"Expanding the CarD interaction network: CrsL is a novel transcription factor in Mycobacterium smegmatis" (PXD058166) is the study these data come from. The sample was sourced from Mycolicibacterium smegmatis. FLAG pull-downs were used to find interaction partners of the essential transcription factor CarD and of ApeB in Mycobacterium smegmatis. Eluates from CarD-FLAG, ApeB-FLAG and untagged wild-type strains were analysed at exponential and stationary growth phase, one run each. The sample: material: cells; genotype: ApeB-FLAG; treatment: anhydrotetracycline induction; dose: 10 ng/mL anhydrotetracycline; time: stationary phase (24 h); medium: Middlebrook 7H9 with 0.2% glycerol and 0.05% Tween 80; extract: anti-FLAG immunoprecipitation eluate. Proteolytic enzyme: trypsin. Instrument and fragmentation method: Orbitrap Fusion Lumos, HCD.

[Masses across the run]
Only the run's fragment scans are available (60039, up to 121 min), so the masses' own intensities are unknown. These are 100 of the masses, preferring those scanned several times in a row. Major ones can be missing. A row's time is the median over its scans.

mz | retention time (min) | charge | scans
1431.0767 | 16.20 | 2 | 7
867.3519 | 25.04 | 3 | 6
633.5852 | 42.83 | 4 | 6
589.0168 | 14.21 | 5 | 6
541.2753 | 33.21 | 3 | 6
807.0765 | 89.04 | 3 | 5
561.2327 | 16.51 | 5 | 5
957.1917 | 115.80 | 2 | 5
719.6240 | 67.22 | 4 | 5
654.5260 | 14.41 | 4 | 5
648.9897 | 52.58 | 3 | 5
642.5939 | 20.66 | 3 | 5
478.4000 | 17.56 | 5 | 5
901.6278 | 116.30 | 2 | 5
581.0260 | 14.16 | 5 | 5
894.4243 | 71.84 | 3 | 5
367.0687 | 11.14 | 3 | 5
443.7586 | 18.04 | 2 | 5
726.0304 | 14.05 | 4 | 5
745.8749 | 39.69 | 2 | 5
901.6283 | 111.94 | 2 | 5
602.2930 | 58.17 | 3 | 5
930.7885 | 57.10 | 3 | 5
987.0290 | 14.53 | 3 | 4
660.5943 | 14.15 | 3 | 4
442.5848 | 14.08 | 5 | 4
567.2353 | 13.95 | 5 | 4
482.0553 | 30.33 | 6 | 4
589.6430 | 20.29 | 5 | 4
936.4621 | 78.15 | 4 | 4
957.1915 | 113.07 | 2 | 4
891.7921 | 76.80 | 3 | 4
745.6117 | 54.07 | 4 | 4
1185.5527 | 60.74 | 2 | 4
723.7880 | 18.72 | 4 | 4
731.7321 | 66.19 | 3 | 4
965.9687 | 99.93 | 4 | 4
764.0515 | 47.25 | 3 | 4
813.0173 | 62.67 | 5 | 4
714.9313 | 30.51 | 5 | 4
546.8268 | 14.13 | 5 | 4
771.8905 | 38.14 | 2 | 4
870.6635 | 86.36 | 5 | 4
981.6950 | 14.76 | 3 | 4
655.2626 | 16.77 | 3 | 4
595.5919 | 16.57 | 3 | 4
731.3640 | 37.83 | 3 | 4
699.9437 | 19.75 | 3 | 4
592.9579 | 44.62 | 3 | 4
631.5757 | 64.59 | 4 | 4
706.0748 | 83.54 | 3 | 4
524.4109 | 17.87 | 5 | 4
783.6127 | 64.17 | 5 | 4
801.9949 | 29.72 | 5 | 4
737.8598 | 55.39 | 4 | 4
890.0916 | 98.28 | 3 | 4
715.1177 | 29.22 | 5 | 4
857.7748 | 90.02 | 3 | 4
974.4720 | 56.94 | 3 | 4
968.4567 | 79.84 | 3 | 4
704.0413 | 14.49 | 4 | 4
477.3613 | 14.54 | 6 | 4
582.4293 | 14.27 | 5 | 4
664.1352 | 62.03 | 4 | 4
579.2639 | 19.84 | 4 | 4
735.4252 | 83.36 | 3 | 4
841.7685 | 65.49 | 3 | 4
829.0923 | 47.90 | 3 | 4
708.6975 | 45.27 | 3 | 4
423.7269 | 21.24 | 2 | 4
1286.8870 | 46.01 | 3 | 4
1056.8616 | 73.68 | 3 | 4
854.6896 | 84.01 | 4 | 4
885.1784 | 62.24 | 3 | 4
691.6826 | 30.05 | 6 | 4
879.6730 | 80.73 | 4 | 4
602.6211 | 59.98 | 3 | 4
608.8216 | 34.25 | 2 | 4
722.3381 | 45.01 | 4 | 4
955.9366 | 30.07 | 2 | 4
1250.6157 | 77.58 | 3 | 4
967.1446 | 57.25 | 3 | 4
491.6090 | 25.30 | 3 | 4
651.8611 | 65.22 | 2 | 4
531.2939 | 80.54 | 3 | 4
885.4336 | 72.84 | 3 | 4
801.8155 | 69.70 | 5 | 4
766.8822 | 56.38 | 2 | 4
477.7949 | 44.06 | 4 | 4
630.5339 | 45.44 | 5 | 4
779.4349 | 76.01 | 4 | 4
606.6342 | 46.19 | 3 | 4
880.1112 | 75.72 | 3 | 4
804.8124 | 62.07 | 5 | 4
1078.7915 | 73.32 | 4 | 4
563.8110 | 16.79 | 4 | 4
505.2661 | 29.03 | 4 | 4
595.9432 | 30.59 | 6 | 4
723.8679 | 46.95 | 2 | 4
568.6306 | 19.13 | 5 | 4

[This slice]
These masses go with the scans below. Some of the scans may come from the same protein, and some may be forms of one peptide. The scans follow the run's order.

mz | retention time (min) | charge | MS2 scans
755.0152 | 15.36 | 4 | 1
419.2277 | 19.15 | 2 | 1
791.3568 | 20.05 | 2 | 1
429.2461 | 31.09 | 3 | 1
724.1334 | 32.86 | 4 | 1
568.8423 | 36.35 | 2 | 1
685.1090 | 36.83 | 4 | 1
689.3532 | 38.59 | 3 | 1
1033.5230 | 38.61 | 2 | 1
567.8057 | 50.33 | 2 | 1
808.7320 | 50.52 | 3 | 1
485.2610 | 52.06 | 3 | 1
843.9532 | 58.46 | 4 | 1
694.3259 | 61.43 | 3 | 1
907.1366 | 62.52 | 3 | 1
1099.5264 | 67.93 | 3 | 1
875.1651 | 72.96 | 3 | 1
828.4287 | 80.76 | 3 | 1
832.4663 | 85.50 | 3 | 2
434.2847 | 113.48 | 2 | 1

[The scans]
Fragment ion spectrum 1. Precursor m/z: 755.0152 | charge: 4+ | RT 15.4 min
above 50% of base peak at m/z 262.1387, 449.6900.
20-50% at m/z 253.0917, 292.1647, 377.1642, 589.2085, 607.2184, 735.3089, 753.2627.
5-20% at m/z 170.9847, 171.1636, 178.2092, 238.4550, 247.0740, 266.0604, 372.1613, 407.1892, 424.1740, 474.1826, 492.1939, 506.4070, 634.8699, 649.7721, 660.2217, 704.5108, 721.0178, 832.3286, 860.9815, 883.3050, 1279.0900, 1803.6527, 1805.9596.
Candidate: not identified

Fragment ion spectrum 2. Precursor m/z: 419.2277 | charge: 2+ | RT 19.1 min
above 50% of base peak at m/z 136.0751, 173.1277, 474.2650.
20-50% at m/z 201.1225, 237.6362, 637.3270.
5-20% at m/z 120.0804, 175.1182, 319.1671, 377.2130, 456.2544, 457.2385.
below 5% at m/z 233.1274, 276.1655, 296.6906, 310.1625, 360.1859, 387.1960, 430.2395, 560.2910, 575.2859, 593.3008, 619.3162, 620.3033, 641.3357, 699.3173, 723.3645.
Candidate: SLYPTTR
Chance of being right: 95%
Assigned peaks:
175.1182	y1
276.1655	y2
377.2130	y3
474.2650	y4
237.6362	y4^2+
637.3270	y5
319.1671	y5^2+
201.1225	b2
360.1859	y3-NH3
456.2544	y4-H2O
457.2385	y4-NH3
619.3162	y5-H2O
620.3033	y5-NH3
310.1625	y5-H2O^2+
173.1277	a2
136.0751	imm Y

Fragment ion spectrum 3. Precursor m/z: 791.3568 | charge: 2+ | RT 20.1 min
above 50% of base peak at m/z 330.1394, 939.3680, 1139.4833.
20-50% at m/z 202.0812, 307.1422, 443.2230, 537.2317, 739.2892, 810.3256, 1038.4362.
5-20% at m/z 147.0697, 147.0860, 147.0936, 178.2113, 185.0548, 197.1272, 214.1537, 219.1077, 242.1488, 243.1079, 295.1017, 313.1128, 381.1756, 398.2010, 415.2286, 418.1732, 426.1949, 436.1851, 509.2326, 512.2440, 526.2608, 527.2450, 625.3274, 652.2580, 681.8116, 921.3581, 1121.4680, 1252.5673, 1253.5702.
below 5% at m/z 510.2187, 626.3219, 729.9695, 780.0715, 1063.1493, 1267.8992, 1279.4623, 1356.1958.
Candidate: SNQITVEASDTEC[+57.0215]K
Chance of being right: 99%
Assigned peaks:
307.1422	y2
436.1851	y3
537.2317	y4
652.2580	y5
739.2892	y6
810.3256	y7
939.3680	y8
1038.4362	y9
1139.4833	y10
1252.5673	y11
202.0812	b2
330.1394	b3
443.2230	b4
418.1732	y3-H2O
921.3581	y8-H2O
1121.4680	y10-H2O
681.8116	y12-H2O^2+
185.0548	b2-NH3
313.1128	b3-NH3
426.1949	b4-NH3
526.2608	b5-H2O
527.2450	b5-NH3
625.3274	b6-H2O
415.2286	a4
214.1537	int(QI-CO)
242.1488	int(QI)
243.1079	int(NQ)
1253.5702	y11 iso1

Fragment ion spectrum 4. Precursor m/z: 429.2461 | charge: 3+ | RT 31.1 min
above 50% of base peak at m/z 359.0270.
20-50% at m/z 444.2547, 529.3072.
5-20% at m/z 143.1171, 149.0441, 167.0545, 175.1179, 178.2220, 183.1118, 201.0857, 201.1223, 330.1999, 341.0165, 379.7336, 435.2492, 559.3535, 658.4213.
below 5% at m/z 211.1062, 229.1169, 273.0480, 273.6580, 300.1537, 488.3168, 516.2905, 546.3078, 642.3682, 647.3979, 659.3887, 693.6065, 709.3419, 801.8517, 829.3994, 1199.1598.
Candidate: EVGLEVLGSARR
Chance of being right: 99%
Assigned peaks:
175.1179	y1
546.3078	y5
273.6580	y5^2+
659.3887	y6
330.1999	y6^2+
379.7336	y7^2+
444.2547	y8^2+
529.3072	y10^2+
229.1169	b2
642.3682	y6-NH3
435.2492	y8-H2O^2+
211.1062	b2-H2O
201.1223	a2
300.1537	int(GLE)

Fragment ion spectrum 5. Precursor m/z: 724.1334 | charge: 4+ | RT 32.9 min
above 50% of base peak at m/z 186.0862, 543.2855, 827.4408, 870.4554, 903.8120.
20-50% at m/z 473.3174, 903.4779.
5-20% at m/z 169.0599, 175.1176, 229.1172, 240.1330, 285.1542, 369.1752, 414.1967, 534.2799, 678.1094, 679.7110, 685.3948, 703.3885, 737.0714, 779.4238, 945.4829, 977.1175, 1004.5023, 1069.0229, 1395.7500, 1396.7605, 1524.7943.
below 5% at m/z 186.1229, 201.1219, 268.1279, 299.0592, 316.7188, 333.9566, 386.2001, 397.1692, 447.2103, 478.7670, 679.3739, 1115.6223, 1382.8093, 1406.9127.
Candidate: ANVEGSQTAVASVRPILDERDPDLGKR
Chance of being right: 90%
Assigned peaks:
175.1176	y1
473.3174	y4
685.3948	y6
478.7670	y8^2+
543.2855	y9^2+
679.3739	y18^3+
779.4238	y21^3+
827.4408	y23^3+
870.4554	y24^3+
903.4779	y25^3+
186.0862	b2
285.1542	b3
414.1967	b4
534.2799	y9-H2O^2+
169.0599	b2-NH3
268.1279	b3-NH3
397.1692	b4-NH3
386.2001	a4
186.1229	int(GK)
201.1219	int(VE-CO)
229.1172	int(VE)
679.7110	y18^3+ iso1
903.8120	y25^3+ iso1

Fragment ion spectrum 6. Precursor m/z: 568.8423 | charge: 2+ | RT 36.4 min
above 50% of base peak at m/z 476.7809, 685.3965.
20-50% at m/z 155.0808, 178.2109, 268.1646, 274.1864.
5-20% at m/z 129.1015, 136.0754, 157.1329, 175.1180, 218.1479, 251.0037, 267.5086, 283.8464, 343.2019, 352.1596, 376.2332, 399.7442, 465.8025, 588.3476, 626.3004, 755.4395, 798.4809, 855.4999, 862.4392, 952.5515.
Candidate: IAPGLPSNVIR
Chance of being right: 99%
Assigned peaks:
175.1180	y1
588.3476	y5
685.3965	y6
343.2019	y6^2+
798.4809	y7
399.7442	y7^2+
855.4999	y8
952.5515	y9
476.7809	y9^2+
157.1329	a2
155.0808	int(PG)
268.1646	int(PGL)

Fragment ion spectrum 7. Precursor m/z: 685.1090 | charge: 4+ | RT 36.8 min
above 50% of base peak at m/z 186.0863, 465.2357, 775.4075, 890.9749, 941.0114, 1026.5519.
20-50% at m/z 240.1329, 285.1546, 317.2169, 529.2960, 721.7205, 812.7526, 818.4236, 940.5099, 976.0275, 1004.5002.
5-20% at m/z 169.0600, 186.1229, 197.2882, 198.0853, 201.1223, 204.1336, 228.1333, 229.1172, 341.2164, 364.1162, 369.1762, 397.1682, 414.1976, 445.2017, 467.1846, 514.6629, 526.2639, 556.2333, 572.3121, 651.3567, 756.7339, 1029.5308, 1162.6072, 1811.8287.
Compared with scan 5, the neutral mass is about 156.10 Da lighter. Shared peaks include scan 5's b2, b3 and b4. Shifted by that mass, divided by the ion's charge: that scan's y4 to 317.2169 (y3 here), y6 to 529.2960 (y5 here), y9^2+ to 465.2357 (y8^2+ here), y23^3+ to 775.4075 (y22^3+ here), y24^3+ to 818.4236 (y23^3+ here).
Candidate: ANVEGSQTAVASVRPILDERDPDLGK
Chance of being right: 90%
Assigned peaks:
204.1336	y2
317.2169	y3
529.2960	y5
465.2357	y8^2+
890.9749	y16^2+
940.5099	y17^2+
976.0275	y18^2+
1026.5519	y19^2+
1162.6072	y22^2+
775.4075	y22^3+
818.4236	y23^3+
186.0863	b2
285.1546	b3
414.1976	b4
186.1229	y2-H2O
169.0600	b2-NH3
397.1682	b4-NH3
201.1223	int(VE-CO)
229.1172	int(VE)
941.0114	y17^2+ iso1

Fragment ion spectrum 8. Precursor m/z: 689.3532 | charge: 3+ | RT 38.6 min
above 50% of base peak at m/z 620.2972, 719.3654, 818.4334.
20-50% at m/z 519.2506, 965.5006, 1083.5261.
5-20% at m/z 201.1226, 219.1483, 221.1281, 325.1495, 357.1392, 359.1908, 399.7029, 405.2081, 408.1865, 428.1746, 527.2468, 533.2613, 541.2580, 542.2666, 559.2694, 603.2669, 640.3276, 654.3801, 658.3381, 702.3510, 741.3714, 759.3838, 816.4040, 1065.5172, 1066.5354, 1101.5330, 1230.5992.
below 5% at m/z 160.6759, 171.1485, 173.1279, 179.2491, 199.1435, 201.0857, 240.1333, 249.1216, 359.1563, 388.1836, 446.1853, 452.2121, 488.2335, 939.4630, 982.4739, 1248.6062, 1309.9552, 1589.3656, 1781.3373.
Candidate: LSGTEAVTGPSTFVVTNNGSK
Chance of being right: 99%
Assigned peaks:
405.2081	y4
519.2506	y5
620.2972	y6
719.3654	y7
818.4334	y8
965.5006	y9
201.1226	b2
359.1908	b4
488.2335	b5
559.2694	b6
658.3381	b7
759.3838	b8
816.4040	b9
1101.5330	b12
1248.6062	b13
388.1836	y4-NH3
603.2669	y6-NH3
240.1333	b3-H2O
541.2580	b6-H2O
640.3276	b7-H2O
741.3714	b8-H2O
982.4739	b11-H2O
1083.5261	b12-H2O
1230.5992	b13-H2O
173.1279	a2
171.1485	int(VV-CO)
199.1435	int(VV)
201.0857	int(EA)
221.1281	int(TF-CO)
249.1216	int(TF)
359.1563	int(GTEA)

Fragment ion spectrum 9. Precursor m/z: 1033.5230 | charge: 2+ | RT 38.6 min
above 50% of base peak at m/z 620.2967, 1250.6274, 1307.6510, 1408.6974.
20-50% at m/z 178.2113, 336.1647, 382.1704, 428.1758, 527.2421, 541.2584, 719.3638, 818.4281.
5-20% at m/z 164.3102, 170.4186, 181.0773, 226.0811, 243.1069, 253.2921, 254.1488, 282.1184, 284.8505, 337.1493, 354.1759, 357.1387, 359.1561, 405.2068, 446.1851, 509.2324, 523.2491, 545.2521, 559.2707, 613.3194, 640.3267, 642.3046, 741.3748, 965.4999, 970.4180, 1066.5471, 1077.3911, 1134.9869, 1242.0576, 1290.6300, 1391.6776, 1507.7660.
Same neutral mass as scan 8, at another charge and at about the same time. Shared peaks include that scan's b6, y4, y6, y7, y8 and y9.
Candidate: LSGTEAVTGPSTFVVTNNGSK
Chance of being right: 99%
Assigned peaks:
405.2068	y4
620.2967	y6
719.3638	y7
818.4281	y8
965.4999	y9
1066.5471	y10
1250.6274	y12
1307.6510	y13
1408.6974	y14
1507.7660	y15
559.2707	b6
1290.6300	y13-NH3
1391.6776	y14-NH3
541.2584	b6-H2O
640.3267	b7-H2O
741.3748	b8-H2O
359.1561	int(GTEA)

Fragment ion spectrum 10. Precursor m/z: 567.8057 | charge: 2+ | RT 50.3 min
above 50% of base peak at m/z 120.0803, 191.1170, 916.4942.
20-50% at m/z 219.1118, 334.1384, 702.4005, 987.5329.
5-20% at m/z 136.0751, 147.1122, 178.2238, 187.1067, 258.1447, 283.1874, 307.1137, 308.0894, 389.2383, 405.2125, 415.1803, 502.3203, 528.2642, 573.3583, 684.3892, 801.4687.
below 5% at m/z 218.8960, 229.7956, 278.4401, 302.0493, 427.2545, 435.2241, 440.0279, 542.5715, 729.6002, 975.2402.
Candidate: FADVEALLEK
Chance of being right: 99%
Assigned peaks:
147.1122	y1
389.2383	y3
502.3203	y4
573.3583	y5
702.4005	y6
801.4687	y7
916.4942	y8
987.5329	y9
219.1118	b2
334.1384	b3
258.1447	y2-H2O
684.3892	y6-H2O
191.1170	a2
415.1803	int(ADVE)
427.2545	int(EALL)
120.0803	imm F

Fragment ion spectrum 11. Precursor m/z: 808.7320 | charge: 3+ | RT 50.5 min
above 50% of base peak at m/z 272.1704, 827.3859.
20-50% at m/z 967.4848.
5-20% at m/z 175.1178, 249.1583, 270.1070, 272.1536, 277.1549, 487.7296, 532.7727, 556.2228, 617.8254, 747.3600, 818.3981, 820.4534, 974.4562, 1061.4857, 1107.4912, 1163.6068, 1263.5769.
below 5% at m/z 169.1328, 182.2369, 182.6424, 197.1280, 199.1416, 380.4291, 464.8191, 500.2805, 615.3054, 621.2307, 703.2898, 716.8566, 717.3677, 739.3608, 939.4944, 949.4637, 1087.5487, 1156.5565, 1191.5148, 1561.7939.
Candidate: IYYERIEPVAESFPDDLDPR
Chance of being right: 99%
Assigned peaks:
175.1178	y1
272.1704	y2
500.2805	y4
615.3054	y5
827.3859	y7
974.4562	y8
487.7296	y8^2+
1061.4857	y9
277.1549	b2
967.4848	b7
532.7727	b8^2+
1163.6068	b9
617.8254	b10^2+
716.8566	b12-H2O^2+
249.1583	a2
939.4944	a7
169.1328	int(PV-CO)
197.1280	int(PV)
556.2228	int(PDDLD)

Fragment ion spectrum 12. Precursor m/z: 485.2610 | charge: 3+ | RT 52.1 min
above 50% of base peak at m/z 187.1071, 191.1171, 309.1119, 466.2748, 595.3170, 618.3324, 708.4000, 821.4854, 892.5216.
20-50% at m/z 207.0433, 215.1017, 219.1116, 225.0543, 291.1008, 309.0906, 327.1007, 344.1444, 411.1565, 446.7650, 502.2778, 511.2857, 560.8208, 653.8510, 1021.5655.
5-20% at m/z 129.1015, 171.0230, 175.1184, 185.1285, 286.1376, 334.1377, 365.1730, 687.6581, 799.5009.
Compared with scan 10, this peptide measures about 319.16 Da heavier. Shared peaks include that scan's b2 and b3. Shifted by that mass: scan 10's y1 to 466.2748 (y3 here), y3 to 708.4000 (y5 here), y4 to 821.4854 (y6 here), y5 to 892.5216 (y7 here), y6 to 1021.5655 (y8 here).
Candidate: FADVEALLEKYR
Chance of being right: 99%
Assigned peaks:
175.1184	y1
466.2748	y3
595.3170	y4
708.4000	y5
821.4854	y6
892.5216	y7
446.7650	y7^2+
1021.5655	y8
511.2857	y8^2+
560.8208	y9^2+
618.3324	y10^2+
653.8510	y11^2+
219.1116	b2
334.1377	b3
502.2778	y8-H2O^2+
191.1171	a2
185.1285	int(AL)
187.1071	int(DV-CO)
215.1017	int(DV)
286.1376	int(ADV)
344.1444	int(DVE)

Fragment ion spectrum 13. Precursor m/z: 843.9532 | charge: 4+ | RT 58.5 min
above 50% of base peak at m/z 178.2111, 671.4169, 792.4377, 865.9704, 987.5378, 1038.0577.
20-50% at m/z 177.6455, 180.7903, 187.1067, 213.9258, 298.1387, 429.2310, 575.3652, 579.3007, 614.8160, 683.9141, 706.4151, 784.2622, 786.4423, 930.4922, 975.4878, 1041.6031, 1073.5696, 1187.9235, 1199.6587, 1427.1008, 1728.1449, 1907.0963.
Candidate: VSELPKGQGFNAATLEFGDLVSAGVVDPAKVTR
Chance of being right: 90%
Assigned peaks:
671.4169	y6
786.4423	y7
1041.6031	y10
1199.6587	y12
706.4151	y14^2+
792.4377	y16^2+
865.9704	y17^2+
930.4922	y18^2+
187.1067	b2
429.2310	b4
579.3007	b11^2+
614.8160	b12^2+
298.1387	b3-H2O

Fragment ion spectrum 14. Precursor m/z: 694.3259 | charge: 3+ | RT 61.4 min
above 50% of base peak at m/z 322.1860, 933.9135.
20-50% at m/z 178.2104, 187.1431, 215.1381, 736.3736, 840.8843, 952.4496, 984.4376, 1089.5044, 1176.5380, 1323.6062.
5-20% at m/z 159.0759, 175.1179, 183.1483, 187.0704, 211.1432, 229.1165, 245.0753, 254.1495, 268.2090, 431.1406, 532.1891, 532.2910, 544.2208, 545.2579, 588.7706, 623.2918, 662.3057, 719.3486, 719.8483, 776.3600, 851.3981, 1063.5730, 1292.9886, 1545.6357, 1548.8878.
Candidate: ITGEEDIFSHTDLWDFR
Chance of being right: 99%
Assigned peaks:
175.1179	y1
322.1860	y2
623.2918	y4
736.3736	y5
851.3981	y6
952.4496	y7
1089.5044	y8
545.2579	y8^2+
1176.5380	y9
588.7706	y9^2+
1323.6062	y10
662.3057	y10^2+
776.3600	y12^2+
840.8843	y13^2+
933.9135	y15^2+
984.4376	y16^2+
215.1381	b2
719.3486	y5-NH3
254.1495	b3-H2O
187.1431	a2
159.0759	int(TG)
187.0704	int(GE)
229.1165	int(DI)
245.0753	int(ED)
431.1406	int(GEED)

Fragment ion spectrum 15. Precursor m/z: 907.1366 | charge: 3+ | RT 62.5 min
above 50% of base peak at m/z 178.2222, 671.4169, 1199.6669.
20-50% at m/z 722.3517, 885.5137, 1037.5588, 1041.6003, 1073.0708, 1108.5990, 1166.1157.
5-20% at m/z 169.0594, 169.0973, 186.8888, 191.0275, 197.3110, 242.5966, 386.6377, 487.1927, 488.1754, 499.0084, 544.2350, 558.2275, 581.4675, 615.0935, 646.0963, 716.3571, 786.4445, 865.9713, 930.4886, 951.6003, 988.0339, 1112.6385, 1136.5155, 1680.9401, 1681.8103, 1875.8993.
Compared with scan 13, the neutral mass is about 653.40 Da lighter. Recurring here: scan 13's y6, y7, y10, y12, y17^2+ and y18^2+.
Candidate: GQGFNAATLEFGDLVSAGVVDPAKVTR
Chance of being right: 90%
Assigned peaks:
671.4169	y6
786.4445	y7
885.5137	y8
1041.6003	y10
1112.6385	y11
1199.6669	y12
865.9713	y17^2+
930.4886	y18^2+
1037.5588	y20^2+
1073.0708	y21^2+
1108.5990	y22^2+
169.0594	b2-NH3
487.1927	b5-NH3
558.2275	b6-NH3
169.0973	int(PA)

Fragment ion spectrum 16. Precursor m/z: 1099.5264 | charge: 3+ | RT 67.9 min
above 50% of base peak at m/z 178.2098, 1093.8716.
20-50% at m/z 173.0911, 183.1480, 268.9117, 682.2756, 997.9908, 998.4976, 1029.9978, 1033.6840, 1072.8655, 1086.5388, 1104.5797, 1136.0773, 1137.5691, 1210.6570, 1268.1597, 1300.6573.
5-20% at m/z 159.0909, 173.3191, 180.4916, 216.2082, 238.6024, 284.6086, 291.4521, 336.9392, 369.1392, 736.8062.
Candidate: unknown

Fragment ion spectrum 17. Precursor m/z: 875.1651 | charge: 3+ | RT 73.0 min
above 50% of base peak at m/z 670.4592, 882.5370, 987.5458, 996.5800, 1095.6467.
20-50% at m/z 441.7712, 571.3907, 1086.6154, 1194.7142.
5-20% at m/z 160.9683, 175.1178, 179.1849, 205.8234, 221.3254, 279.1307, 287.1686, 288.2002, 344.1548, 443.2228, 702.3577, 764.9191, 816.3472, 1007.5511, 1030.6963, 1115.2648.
Candidate: KAFLDDLAIVTGGQVVNPDVGLLLR
Chance of being right: 90%
Assigned peaks:
175.1178	y1
288.2002	y2
571.3907	y5
670.4592	y6
882.5370	y8
441.7712	y8^2+
996.5800	y9
1095.6467	y10
1194.7142	y11
987.5458	b9
1086.6154	b10
764.9191	b15^2+
344.1548	int(TGGQ)

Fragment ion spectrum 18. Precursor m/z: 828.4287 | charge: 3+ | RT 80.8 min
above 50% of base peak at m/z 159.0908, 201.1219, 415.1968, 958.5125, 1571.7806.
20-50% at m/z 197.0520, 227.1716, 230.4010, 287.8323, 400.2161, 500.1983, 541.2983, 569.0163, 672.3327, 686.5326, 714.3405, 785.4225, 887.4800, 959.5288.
Candidate: DLWVTGLQPDTDAIADQLVADVK
Chance of being right: 60%
Assigned peaks:
887.4800	y8
958.5125	y9
415.1968	b3
672.3327	b6
785.4225	b7
201.1219	a2
400.2161	int(TGLQ)
500.1983	int(PDTDA)
159.0908	imm W

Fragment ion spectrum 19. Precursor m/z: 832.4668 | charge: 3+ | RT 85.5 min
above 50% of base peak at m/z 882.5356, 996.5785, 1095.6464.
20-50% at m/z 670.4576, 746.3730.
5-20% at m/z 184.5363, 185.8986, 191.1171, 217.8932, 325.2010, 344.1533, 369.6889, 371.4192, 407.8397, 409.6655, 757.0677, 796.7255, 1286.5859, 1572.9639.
Against scan 17, this peptide measures about 128.09 Da lighter. The peaks in common include that scan's y6, y8, y9 and y10.
Candidate: AFLDDLAIVTGGQVVNPDVGLLLR
Chance of being right: 60%
Assigned peaks:
670.4576	y6
882.5356	y8
996.5785	y9
1095.6464	y10
746.3730	b7
191.1171	a2
344.1533	int(TGGQ)

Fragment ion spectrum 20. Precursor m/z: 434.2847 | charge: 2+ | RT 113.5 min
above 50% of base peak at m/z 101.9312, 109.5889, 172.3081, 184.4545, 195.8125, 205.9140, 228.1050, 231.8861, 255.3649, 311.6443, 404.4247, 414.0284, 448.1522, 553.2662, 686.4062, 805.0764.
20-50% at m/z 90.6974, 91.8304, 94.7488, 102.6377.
Candidate: unknown

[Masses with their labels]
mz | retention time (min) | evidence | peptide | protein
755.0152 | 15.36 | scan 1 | not assigned | -
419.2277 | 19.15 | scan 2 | SLYPTTR | UPF0409 lipoprotein (I7FS93)
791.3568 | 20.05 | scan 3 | SNQITVEASDTEC[+57.0215]K | UPF0409 lipoprotein (I7FS93)
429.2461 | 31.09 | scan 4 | EVGLEVLGSARR | groEL1
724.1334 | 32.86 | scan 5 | ANVEGSQTAVASVRPILDERDPDLGKR | UPF0409 lipoprotein (I7FS93)
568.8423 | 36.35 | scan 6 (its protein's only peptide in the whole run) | IAPGLPSNVIR | trpC (rests on one peptide)
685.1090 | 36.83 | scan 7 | ANVEGSQTAVASVRPILDERDPDLGK | UPF0409 lipoprotein (I7FS93)
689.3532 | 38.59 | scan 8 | LSGTEAVTGPSTFVVTNNGSK | UPF0409 lipoprotein (I7FS93)
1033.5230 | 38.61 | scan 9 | LSGTEAVTGPSTFVVTNNGSK | UPF0409 lipoprotein (I7FS93)
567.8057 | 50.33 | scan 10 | FADVEALLEK | UPF0409 lipoprotein (I7FS93)
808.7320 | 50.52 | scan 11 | IYYERIEPVAESFPDDLDPR | UPF0409 lipoprotein (I7FS93)
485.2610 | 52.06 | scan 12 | FADVEALLEKYR | UPF0409 lipoprotein (I7FS93)
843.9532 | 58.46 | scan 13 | VSELPKGQGFNAATLEFGDLVSAGVVDPAKVTR | groEL1
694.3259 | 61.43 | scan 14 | ITGEEDIFSHTDLWDFR | UPF0409 lipoprotein (I7FS93)
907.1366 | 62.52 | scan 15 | GQGFNAATLEFGDLVSAGVVDPAKVTR | groEL1
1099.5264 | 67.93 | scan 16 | not assigned | -
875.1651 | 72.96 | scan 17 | KAFLDDLAIVTGGQVVNPDVGLLLR | groEL1
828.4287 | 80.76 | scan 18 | DLWVTGLQPDTDAIADQLVADVK (uncertain) | UPF0409 lipoprotein (I7FS93), if the peptide is right
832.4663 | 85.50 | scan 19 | AFLDDLAIVTGGQVVNPDVGLLLR (uncertain) | groEL1, if the peptide is right
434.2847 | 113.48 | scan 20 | not assigned | -

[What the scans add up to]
- Scans 2, 3, 5, 7, 8, 9, 10, 11, 12 and 14: 9 peptides of UPF0409 lipoprotein (MSMEI_5270, I7FS93). These scans cover residues 43-77, 186-212, 291-334 and 339-350 of its 402 residues. Scan 18 may belong here too.
- Scans 4, 13, 15 and 17: 4 peptides of Chaperonin GroEL 1 (groEL1, A0QSS4). These scans cover residues 284-320 and 468-500 of its 540 residues. Scan 19 may belong here too.